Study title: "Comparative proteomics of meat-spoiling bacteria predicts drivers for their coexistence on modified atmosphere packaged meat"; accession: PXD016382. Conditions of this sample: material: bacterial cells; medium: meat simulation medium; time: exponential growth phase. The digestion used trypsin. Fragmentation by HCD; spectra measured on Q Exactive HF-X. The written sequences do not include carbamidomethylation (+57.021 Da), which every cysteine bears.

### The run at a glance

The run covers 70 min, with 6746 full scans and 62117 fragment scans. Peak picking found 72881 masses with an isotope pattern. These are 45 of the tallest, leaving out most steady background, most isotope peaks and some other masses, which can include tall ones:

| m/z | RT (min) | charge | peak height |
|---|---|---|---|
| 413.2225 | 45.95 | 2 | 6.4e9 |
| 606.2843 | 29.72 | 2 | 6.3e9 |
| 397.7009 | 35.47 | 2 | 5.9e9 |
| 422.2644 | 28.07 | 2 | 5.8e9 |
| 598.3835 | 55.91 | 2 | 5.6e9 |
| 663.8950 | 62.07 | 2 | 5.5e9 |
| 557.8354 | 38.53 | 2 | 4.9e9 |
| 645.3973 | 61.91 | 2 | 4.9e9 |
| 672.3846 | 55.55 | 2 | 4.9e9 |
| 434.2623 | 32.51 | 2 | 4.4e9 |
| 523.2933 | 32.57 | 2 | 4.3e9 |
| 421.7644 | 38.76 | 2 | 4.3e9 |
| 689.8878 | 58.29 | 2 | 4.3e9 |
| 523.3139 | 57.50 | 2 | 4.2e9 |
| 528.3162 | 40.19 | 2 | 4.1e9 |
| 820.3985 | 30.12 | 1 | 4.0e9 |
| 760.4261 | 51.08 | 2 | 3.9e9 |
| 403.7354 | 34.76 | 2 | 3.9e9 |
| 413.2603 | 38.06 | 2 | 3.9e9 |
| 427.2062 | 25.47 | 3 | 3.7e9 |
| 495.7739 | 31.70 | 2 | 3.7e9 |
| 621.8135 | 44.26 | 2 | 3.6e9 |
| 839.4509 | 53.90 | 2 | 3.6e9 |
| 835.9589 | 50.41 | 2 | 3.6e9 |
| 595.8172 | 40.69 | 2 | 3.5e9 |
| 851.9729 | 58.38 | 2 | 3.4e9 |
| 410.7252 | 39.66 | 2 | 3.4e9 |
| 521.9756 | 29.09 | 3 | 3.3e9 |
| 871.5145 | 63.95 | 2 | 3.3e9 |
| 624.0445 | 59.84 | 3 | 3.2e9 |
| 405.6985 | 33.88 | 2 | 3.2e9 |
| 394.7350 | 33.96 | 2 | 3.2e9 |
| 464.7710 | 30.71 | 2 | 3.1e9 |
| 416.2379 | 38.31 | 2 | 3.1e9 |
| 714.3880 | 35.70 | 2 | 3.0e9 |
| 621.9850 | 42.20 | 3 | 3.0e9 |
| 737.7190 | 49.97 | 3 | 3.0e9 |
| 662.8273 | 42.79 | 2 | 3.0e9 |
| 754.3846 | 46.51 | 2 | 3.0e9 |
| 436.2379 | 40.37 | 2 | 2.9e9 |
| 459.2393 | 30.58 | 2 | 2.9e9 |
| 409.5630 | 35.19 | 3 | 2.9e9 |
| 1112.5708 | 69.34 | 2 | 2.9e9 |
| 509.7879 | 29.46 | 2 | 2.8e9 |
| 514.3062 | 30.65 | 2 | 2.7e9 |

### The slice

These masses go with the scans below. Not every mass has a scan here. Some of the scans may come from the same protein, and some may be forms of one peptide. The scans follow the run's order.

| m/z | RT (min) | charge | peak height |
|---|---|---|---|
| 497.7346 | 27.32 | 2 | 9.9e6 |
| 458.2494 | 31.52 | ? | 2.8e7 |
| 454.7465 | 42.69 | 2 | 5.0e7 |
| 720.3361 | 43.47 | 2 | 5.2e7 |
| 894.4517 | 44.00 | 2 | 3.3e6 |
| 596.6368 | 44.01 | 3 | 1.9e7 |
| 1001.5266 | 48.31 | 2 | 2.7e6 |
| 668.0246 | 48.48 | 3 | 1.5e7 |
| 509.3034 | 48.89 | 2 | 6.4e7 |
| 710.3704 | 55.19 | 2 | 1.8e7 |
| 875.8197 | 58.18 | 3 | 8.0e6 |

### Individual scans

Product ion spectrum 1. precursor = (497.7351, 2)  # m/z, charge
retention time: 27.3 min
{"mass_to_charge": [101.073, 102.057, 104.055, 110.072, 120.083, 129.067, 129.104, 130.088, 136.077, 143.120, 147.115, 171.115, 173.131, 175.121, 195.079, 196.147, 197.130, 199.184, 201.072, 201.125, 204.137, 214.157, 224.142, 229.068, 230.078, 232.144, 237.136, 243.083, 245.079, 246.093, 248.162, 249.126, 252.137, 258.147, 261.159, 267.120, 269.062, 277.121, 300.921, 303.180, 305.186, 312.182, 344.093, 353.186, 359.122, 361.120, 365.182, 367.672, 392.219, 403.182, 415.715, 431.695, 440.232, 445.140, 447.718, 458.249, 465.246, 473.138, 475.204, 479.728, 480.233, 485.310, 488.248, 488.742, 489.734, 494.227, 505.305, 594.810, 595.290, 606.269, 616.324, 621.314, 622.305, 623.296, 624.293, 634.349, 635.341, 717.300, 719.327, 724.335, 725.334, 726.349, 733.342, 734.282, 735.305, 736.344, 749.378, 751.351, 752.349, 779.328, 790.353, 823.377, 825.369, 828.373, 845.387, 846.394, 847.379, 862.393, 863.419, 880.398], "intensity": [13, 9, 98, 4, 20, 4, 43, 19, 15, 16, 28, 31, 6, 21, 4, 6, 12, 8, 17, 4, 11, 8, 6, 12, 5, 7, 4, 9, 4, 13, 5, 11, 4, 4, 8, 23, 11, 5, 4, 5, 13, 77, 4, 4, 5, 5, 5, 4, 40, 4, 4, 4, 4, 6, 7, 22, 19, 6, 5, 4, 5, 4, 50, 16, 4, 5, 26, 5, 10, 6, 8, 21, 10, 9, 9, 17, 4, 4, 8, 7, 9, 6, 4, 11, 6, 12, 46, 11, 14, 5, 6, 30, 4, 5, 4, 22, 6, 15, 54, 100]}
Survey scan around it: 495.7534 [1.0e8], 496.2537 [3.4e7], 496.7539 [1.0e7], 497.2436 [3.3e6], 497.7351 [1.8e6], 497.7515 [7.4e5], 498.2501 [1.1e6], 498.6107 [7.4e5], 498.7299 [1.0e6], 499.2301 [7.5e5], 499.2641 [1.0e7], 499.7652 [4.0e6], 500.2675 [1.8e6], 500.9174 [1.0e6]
Plausible peptides: {"MNDEISGTK": "confident, 99%"}
Source protein: Phosphate ABC transporter ATP-binding protein (pstB, A0A5F0N6M6)
Peak identities:
m/z 147.115: y1
m/z 248.162: y2
m/z 305.186: y3
m/z 392.219: y4
m/z 505.305: y5
m/z 634.349: y6
m/z 749.378: y7
m/z 863.419: y8
m/z 246.093: b2
m/z 361.120: b3
m/z 129.104: y1-H2O
m/z 130.088: y1-NH3
m/z 846.394: y8-NH3
m/z 229.068: b2-NH3
m/z 344.093: b3-NH3
m/z 473.138: b4-NH3
m/z 258.147: internal ISG
m/z 359.122: internal NDE
m/z 102.057: E immonium
m/z 104.055: M immonium

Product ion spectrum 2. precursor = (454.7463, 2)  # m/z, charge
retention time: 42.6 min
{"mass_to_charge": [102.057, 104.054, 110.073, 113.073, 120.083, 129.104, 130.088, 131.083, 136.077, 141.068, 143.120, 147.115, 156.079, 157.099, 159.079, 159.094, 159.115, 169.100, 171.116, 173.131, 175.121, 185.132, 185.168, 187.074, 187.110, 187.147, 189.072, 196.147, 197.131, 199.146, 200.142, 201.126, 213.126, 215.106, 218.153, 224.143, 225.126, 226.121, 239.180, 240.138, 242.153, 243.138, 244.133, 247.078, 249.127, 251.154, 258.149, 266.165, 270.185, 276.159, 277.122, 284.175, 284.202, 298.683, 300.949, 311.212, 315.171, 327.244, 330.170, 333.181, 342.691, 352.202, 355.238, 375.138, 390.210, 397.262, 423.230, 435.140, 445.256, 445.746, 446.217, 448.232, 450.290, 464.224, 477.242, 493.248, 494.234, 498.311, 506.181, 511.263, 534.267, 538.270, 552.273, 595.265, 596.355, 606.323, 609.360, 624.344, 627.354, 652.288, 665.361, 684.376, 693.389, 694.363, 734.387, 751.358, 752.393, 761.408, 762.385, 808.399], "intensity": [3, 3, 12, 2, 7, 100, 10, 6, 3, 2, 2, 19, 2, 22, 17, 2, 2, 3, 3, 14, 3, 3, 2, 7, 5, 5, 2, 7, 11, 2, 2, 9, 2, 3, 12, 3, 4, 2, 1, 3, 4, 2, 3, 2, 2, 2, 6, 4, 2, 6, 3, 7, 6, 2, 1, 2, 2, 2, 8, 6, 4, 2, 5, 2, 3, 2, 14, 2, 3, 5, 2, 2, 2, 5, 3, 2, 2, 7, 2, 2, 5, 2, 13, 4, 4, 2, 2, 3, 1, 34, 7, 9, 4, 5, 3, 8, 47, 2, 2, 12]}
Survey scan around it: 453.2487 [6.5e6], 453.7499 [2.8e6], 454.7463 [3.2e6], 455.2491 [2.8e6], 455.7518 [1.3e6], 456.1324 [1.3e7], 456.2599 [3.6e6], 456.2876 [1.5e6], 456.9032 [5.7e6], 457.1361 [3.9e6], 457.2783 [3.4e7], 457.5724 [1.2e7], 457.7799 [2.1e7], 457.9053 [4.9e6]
Plausible peptides: {"GVSLEFEK": "confident, 99%"}
Source protein: Phosphate ABC transporter ATP-binding protein (pstB, A0A5F0N6M6)
Peak identities:
m/z 147.115: y1
m/z 276.159: y2
m/z 423.230: y3
m/z 552.273: y4
m/z 665.361: y5
m/z 333.181: y5++
m/z 752.393: y6
m/z 157.099: b2
m/z 244.133: b3
m/z 762.385: b7
m/z 130.088: y1-NH3
m/z 258.149: y2-H2O
m/z 534.267: y4-H2O
m/z 734.387: y6-H2O
m/z 226.121: b3-H2O
m/z 129.104: a2
m/z 159.115: internal VS-CO
m/z 169.100: internal VS-H2O
m/z 173.131: internal SL-CO
m/z 187.110: internal VS
m/z 201.126: internal SL
m/z 225.126: internal LE-H2O
m/z 243.138: internal LE
m/z 249.127: internal EF-CO
m/z 277.122: internal EF
m/z 330.170: internal SLE
m/z 390.210: internal LEF
m/z 477.242: internal SLEF
m/z 102.057: E immonium
m/z 120.083: F immonium

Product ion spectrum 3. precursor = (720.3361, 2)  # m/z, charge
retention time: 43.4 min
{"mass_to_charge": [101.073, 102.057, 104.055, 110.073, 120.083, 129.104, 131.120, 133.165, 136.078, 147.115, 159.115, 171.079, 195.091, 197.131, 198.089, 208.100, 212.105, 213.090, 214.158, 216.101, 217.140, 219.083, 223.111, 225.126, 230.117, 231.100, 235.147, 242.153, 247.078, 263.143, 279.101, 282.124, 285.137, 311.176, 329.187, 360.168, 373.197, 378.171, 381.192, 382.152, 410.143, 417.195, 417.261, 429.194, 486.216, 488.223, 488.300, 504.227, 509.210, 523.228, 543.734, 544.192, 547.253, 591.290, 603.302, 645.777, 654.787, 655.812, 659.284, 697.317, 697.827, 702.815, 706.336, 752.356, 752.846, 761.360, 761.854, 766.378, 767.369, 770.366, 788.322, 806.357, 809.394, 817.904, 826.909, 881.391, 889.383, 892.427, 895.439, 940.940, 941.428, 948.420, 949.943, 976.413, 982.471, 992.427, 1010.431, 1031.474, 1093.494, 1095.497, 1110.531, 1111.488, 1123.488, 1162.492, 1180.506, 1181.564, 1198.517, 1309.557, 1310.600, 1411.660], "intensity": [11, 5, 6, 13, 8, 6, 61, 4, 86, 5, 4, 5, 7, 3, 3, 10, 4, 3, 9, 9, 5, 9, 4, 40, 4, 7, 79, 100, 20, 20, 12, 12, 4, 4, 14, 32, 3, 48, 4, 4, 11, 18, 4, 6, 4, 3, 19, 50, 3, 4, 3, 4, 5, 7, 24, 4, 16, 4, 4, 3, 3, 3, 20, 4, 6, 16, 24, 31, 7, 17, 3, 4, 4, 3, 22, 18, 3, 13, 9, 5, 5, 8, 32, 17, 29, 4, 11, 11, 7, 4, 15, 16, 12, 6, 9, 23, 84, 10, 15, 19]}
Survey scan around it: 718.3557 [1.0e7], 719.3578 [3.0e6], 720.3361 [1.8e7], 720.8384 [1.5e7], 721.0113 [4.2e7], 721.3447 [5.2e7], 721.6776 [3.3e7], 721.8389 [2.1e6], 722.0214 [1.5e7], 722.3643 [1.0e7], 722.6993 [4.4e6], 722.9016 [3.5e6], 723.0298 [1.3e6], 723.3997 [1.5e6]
Plausible peptides: {"IQSTEDYVSGHFG": "confident, 99%"}
Source protein: Phosphate ABC transporter ATP-binding protein (pstB, A0A5F0N6M6)
Peak identities:
m/z 223.111: y2
m/z 360.168: y3
m/z 417.195: y4
m/z 504.227: y5
m/z 603.302: y6
m/z 881.391: y8
m/z 1010.431: y9
m/z 1111.488: y10
m/z 1198.517: y11
m/z 242.153: b2
m/z 329.187: b3
m/z 486.216: y5-H2O
m/z 992.427: y9-H2O
m/z 1180.506: y11-H2O
m/z 1309.557: y12-NH3
m/z 654.787: y12-H2O++
m/z 225.126: b2-NH3
m/z 311.176: b3-H2O
m/z 214.158: a2
m/z 282.124: internal SGH
m/z 381.192: internal VSGH
m/z 429.194: internal SGHF
m/z 101.073: Q immonium
m/z 102.057: E immonium
m/z 110.073: H immonium
m/z 120.083: F immonium
m/z 136.078: Y immonium
Looks chimeric with: VYDMLQTEAQSEYDANRK, 3+, precursor 721.01. Ions: y1 147.115, b2 263.143, b3 378.171, y3 417.261, y4 488.300, b4 509.210, y7 895.439, y8 982.471, y9 1110.531, y10 1181.564, y12 1411.660

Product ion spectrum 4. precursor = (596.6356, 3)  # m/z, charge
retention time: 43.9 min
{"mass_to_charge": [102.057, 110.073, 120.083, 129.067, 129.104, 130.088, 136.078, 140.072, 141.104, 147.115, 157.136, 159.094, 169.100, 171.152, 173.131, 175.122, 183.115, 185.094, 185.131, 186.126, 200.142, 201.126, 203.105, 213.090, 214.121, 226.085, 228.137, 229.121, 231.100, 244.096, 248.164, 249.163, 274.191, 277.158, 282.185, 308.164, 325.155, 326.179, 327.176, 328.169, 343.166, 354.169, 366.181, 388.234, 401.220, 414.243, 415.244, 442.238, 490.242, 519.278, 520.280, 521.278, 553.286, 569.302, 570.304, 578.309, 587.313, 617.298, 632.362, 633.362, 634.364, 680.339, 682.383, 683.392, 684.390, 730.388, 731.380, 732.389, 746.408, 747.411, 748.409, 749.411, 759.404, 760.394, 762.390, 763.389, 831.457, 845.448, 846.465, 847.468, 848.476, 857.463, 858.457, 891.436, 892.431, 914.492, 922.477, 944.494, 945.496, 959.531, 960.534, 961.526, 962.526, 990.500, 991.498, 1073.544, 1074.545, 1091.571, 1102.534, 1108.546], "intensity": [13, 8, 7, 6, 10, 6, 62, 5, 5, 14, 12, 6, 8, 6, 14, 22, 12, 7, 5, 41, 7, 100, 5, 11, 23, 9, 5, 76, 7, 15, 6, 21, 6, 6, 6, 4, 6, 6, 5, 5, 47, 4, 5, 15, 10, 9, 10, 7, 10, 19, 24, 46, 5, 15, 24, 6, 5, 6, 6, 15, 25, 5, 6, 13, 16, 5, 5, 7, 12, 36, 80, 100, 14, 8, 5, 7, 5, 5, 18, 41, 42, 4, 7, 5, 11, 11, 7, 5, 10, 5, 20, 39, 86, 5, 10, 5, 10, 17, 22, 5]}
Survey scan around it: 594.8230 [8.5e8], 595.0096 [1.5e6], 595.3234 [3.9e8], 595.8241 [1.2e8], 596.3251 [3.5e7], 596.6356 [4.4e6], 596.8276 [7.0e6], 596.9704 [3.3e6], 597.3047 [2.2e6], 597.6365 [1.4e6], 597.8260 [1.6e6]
Plausible peptides: {"TNDLHVWYGQNEAIK": "probable, 90%"}
Source protein: Phosphate ABC transporter ATP-binding protein (pstB, A0A5F0N6M6)
Peak identities:
m/z 147.115: y1
m/z 759.404: y7
m/z 922.477: y8
m/z 1108.546: y9
m/z 680.339: b6
m/z 129.104: y1-H2O
m/z 130.088: y1-NH3
m/z 102.057: E immonium
m/z 110.073: H immonium
m/z 136.078: Y immonium
m/z 159.094: W immonium

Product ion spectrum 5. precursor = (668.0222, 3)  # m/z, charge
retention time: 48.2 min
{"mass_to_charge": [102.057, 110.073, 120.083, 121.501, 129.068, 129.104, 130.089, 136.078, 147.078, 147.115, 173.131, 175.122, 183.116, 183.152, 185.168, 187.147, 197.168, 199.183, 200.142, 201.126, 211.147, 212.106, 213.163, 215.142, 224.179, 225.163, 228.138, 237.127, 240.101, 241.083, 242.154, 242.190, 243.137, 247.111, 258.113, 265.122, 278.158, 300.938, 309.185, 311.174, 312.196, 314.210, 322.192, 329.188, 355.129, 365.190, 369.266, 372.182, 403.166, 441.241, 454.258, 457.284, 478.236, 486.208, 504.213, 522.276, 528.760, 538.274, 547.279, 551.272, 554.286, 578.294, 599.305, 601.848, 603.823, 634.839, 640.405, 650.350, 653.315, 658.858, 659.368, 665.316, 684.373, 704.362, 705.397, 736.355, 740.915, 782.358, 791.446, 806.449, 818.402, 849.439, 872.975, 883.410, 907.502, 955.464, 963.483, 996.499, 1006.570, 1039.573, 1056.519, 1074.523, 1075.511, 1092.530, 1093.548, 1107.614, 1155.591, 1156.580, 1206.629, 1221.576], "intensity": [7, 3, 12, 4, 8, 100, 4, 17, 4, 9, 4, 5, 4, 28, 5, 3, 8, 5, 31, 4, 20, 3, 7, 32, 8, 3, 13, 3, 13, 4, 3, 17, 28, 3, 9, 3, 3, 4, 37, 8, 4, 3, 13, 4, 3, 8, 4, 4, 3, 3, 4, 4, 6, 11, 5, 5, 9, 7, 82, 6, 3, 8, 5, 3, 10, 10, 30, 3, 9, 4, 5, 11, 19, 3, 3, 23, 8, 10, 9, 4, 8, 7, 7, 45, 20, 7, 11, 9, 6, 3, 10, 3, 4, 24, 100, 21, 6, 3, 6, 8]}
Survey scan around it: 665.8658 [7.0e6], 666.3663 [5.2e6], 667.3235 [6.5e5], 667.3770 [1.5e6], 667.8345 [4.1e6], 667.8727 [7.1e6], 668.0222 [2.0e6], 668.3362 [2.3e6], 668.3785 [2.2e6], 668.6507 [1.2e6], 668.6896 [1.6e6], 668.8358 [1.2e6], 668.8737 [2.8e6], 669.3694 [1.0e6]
Plausible peptides: {"EQYTIVIVTHNMQQAAR": "probable, 90%"}
Source protein: Phosphate ABC transporter ATP-binding protein (pstB, A0A5F0N6M6)
Peak identities:
m/z 175.122: y1
m/z 704.362: y6
m/z 818.402: y7
m/z 955.464: y8
m/z 478.236: y8++
m/z 1056.519: y9
m/z 528.760: y9++
m/z 1155.591: y10
m/z 578.294: y10++
m/z 634.839: y11++
m/z 684.373: y12++
m/z 740.915: y13++
m/z 791.446: y14++
m/z 872.975: y15++
m/z 258.113: b2
m/z 240.101: b2-H2O
m/z 241.083: b2-NH3
m/z 403.166: b3-H2O
m/z 504.213: b4-H2O
m/z 102.057: a1
m/z 110.073: H immonium
m/z 136.078: Y immonium
Looks chimeric with: IEENLANWSMK, 2+, precursor 667.83. Ions: y1 147.115, b2 243.137, y2 278.158, y3 365.190, b3 372.182, y4 551.272, y5 665.316, y6 736.355, y7 849.439, y8 963.483, y9 1092.530, y10 1221.576

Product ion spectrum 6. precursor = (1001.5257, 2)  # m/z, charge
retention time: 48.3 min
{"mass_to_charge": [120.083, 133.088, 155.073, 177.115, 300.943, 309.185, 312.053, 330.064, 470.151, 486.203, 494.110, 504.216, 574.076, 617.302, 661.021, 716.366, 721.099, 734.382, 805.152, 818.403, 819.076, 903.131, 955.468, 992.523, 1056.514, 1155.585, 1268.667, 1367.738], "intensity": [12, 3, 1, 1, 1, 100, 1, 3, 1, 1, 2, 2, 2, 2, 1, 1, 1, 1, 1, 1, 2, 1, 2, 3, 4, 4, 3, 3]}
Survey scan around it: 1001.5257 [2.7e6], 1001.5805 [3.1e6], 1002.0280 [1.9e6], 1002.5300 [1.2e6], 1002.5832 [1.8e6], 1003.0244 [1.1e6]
The same neutral mass as scan 5, at another charge and at about the same time. Shared peaks include that scan's y7, y8, y9 and y10.
Plausible peptides: {"EQYTIVIVTHNMQQAAR": "probable, 90%"}
Source protein: Phosphate ABC transporter ATP-binding protein (pstB, A0A5F0N6M6)
Peak identities:
m/z 818.403: y7
m/z 955.468: y8
m/z 1056.514: y9
m/z 1155.585: y10
m/z 1268.667: y11
m/z 1367.738: y12
m/z 734.382: b6
m/z 504.216: b4-H2O
m/z 617.302: b5-H2O
m/z 716.366: b6-H2O
m/z 992.523: prec-H2O++

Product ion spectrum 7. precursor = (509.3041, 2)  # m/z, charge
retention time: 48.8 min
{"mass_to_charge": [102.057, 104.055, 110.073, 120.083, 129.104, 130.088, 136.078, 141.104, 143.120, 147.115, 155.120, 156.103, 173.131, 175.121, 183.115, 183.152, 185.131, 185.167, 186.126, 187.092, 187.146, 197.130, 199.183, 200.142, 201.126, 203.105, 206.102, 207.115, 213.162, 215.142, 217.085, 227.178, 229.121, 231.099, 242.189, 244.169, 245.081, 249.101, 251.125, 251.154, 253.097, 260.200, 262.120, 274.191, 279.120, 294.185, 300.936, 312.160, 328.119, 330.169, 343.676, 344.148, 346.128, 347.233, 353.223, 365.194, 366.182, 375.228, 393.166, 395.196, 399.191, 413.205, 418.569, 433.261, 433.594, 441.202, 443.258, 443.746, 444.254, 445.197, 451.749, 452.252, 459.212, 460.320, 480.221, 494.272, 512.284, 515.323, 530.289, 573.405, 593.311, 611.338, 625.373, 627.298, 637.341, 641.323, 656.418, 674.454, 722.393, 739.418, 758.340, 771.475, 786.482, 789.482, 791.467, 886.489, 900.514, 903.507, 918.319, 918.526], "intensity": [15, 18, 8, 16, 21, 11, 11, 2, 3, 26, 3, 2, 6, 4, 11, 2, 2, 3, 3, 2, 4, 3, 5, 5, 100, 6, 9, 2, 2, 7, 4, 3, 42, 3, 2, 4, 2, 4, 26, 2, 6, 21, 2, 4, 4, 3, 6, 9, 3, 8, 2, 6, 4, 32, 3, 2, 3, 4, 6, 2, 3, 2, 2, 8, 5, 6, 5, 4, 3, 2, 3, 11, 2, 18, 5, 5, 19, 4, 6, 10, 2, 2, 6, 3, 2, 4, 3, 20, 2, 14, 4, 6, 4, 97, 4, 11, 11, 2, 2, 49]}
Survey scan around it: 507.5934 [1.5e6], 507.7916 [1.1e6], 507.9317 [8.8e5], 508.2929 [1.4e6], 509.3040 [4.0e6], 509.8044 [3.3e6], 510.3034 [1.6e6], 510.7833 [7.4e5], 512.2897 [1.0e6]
Plausible peptides: {"VEDTLLSLK": "confident, 99%"}
Source protein: Phosphate ABC transporter ATP-binding protein (pstB, A0A5F0N6M6)
Peak identities:
m/z 147.115: y1
m/z 260.200: y2
m/z 347.233: y3
m/z 460.320: y4
m/z 573.405: y5
m/z 674.454: y6
m/z 789.482: y7
m/z 918.526: y8
m/z 229.121: b2
m/z 344.148: b3
m/z 445.197: b4
m/z 129.104: y1-H2O
m/z 130.088: y1-NH3
m/z 242.189: y2-H2O
m/z 771.475: y7-H2O
m/z 900.514: y8-H2O
m/z 201.126: a2
m/z 187.146: internal TL-CO
m/z 197.130: internal TL-H2O
m/z 199.183: internal LL-CO
m/z 215.142: internal TL
m/z 217.085: internal DT
m/z 227.178: internal LL
m/z 245.081: internal ED
m/z 312.160: internal DTL-H2O
m/z 328.119: internal EDT-H2O
m/z 330.169: internal DTL
m/z 346.128: internal EDT
m/z 443.258: internal DTLL
m/z 459.212: internal EDTL
m/z 102.057: E immonium

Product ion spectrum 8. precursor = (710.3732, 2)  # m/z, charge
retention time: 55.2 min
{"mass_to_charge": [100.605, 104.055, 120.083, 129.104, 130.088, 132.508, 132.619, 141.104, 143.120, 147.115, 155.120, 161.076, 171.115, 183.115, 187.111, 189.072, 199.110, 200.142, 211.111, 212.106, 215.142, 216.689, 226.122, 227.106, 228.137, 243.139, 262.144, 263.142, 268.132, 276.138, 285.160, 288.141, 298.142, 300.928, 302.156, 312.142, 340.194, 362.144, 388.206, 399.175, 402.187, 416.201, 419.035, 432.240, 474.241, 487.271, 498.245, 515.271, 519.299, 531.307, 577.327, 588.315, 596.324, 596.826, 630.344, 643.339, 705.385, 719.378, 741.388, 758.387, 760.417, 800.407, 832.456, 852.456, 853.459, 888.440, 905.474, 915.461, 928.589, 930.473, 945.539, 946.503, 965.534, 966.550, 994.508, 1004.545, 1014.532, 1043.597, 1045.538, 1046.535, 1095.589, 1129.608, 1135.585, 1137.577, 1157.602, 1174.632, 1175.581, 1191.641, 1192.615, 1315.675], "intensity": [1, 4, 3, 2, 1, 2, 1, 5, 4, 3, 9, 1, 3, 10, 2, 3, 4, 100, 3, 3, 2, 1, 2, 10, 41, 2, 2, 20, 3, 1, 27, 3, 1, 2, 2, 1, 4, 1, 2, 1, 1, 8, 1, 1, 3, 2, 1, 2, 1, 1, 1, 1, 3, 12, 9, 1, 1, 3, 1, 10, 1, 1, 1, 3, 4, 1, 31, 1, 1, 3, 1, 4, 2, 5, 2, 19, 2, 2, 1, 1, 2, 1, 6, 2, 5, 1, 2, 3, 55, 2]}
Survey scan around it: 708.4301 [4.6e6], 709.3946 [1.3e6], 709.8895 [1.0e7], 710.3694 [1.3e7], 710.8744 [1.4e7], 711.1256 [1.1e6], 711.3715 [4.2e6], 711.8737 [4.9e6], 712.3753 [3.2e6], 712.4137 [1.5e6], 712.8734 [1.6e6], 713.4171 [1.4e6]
Plausible peptides: {"NIGMVFQRPNPF": "confident, 99%"}
Source protein: Phosphate ABC transporter ATP-binding protein (pstB, A0A5F0N6M6)
Peak identities:
m/z 263.142: y2
m/z 474.241: y4
m/z 630.344: y5
m/z 905.474: y7
m/z 1004.545: y8
m/z 1135.585: y9
m/z 1192.615: y10
m/z 228.137: b2
m/z 285.160: b3
m/z 416.201: b4
m/z 515.271: b5
m/z 946.503: b8
m/z 1157.602: b10
m/z 888.440: y7-NH3
m/z 1175.581: y10-NH3
m/z 211.111: b2-NH3
m/z 268.132: b3-NH3
m/z 399.175: b4-NH3
m/z 498.245: b5-NH3
m/z 200.142: a2
m/z 388.206: a4
m/z 1129.608: a10
m/z 143.120: internal IG-CO
m/z 161.076: internal GM-CO
m/z 171.115: internal IG
m/z 189.072: internal GM
m/z 212.106: internal PN
m/z 276.138: internal FQ
m/z 288.141: internal GMV
m/z 302.156: internal IGM
m/z 432.240: internal FQR
m/z 531.307: internal VFQR
m/z 104.055: M immonium
m/z 120.083: F immonium

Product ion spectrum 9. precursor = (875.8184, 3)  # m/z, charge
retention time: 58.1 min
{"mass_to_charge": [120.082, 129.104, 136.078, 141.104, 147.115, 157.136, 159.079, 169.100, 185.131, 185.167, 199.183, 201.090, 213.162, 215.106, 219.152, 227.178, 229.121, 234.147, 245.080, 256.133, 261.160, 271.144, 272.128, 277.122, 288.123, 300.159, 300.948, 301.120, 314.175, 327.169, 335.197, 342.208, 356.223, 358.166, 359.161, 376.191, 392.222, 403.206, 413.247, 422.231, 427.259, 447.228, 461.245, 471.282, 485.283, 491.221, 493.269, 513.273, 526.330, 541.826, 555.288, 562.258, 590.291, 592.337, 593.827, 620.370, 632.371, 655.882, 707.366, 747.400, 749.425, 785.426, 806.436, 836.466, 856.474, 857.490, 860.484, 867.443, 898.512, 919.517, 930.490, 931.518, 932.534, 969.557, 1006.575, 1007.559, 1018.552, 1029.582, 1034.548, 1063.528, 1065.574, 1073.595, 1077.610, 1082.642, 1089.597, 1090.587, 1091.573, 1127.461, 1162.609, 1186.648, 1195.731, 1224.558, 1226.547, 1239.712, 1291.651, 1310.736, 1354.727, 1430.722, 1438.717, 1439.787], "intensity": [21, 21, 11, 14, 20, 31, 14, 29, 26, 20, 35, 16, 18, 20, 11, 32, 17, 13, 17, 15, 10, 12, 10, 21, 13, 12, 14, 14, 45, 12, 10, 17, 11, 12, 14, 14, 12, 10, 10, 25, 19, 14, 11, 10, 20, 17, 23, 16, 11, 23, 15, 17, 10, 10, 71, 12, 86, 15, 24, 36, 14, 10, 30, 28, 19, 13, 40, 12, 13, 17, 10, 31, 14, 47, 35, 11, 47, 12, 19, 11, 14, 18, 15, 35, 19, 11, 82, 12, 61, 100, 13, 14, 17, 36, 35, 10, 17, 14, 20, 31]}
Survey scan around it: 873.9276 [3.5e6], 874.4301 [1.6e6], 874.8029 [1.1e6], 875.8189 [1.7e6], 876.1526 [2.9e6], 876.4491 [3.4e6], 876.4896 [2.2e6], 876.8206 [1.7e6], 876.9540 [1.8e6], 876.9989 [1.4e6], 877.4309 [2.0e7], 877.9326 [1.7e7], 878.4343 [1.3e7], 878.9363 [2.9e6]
Plausible peptides: {"AIAM[+15.9949]KPDILLLDEPASALDPISTSK": "confident, 99%"}
Source protein: Phosphate ABC transporter ATP-binding protein (pstB, A0A5F0N6M6)
Peak identities:
m/z 147.115: y1
m/z 234.147: y2
m/z 335.197: y3
m/z 422.231: y4
m/z 632.371: y6
m/z 747.400: y7
m/z 860.484: y8
m/z 931.518: y9
m/z 1018.552: y10
m/z 1089.597: y11
m/z 1186.648: y12
m/z 593.827: y12++
m/z 1430.722: y14
m/z 185.131: b2
m/z 403.206: b4
m/z 856.474: b8
m/z 969.557: b9
m/z 485.283: b9++
m/z 1082.642: b10
m/z 541.826: b10++
m/z 1195.731: b11
m/z 655.882: b12++
m/z 129.104: y1-H2O
m/z 157.136: a2
m/z 256.133: internal PAS
m/z 300.159: internal ALD
m/z 327.169: internal PASA
m/z 342.208: internal DIL
m/z 358.166: internal LDE
m/z 555.288: internal PASALD
Looks chimeric with: VDVFEAGDIVDVTGTSK, 2+, precursor 876.45. Ions: b2 215.106, b3 314.175, y4 392.222, b4 461.245, y5 493.269, b5 590.291, y6 592.337, y7 707.366, y8 806.436, y9 919.517, y10 1034.548, y11 1091.573, y12 1162.609, y13 1291.651, y14 1438.717

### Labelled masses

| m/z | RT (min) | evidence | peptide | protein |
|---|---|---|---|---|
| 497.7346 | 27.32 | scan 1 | MNDEISGTK | pstB |
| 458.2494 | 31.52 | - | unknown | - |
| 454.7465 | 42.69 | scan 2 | GVSLEFEK | pstB |
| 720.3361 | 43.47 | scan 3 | IQSTEDYVSGHFG | pstB |
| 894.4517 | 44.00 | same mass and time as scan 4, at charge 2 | TNDLHVWYGQNEAIK | pstB |
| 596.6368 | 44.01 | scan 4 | TNDLHVWYGQNEAIK | pstB |
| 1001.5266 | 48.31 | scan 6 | EQYTIVIVTHNMQQAAR | pstB |
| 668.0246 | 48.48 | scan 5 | EQYTIVIVTHNMQQAAR | pstB |
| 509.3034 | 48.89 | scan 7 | VEDTLLSLK | pstB |
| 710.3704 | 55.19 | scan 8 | NIGMVFQRPNPF | pstB |
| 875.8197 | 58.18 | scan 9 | AIAM[+15.9949]KPDILLLDEPASALDPISTSK | pstB |

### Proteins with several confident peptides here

- Scans 1, 2, 3, 4, 5, 6, 7, 8 and 9: 8 peptides of Phosphate ABC transporter ATP-binding protein (pstB, A0A5F0N6M6). These scans cover residues 11-33, 57-65, 90-101, 165-215 and 243-255 of its 255 residues.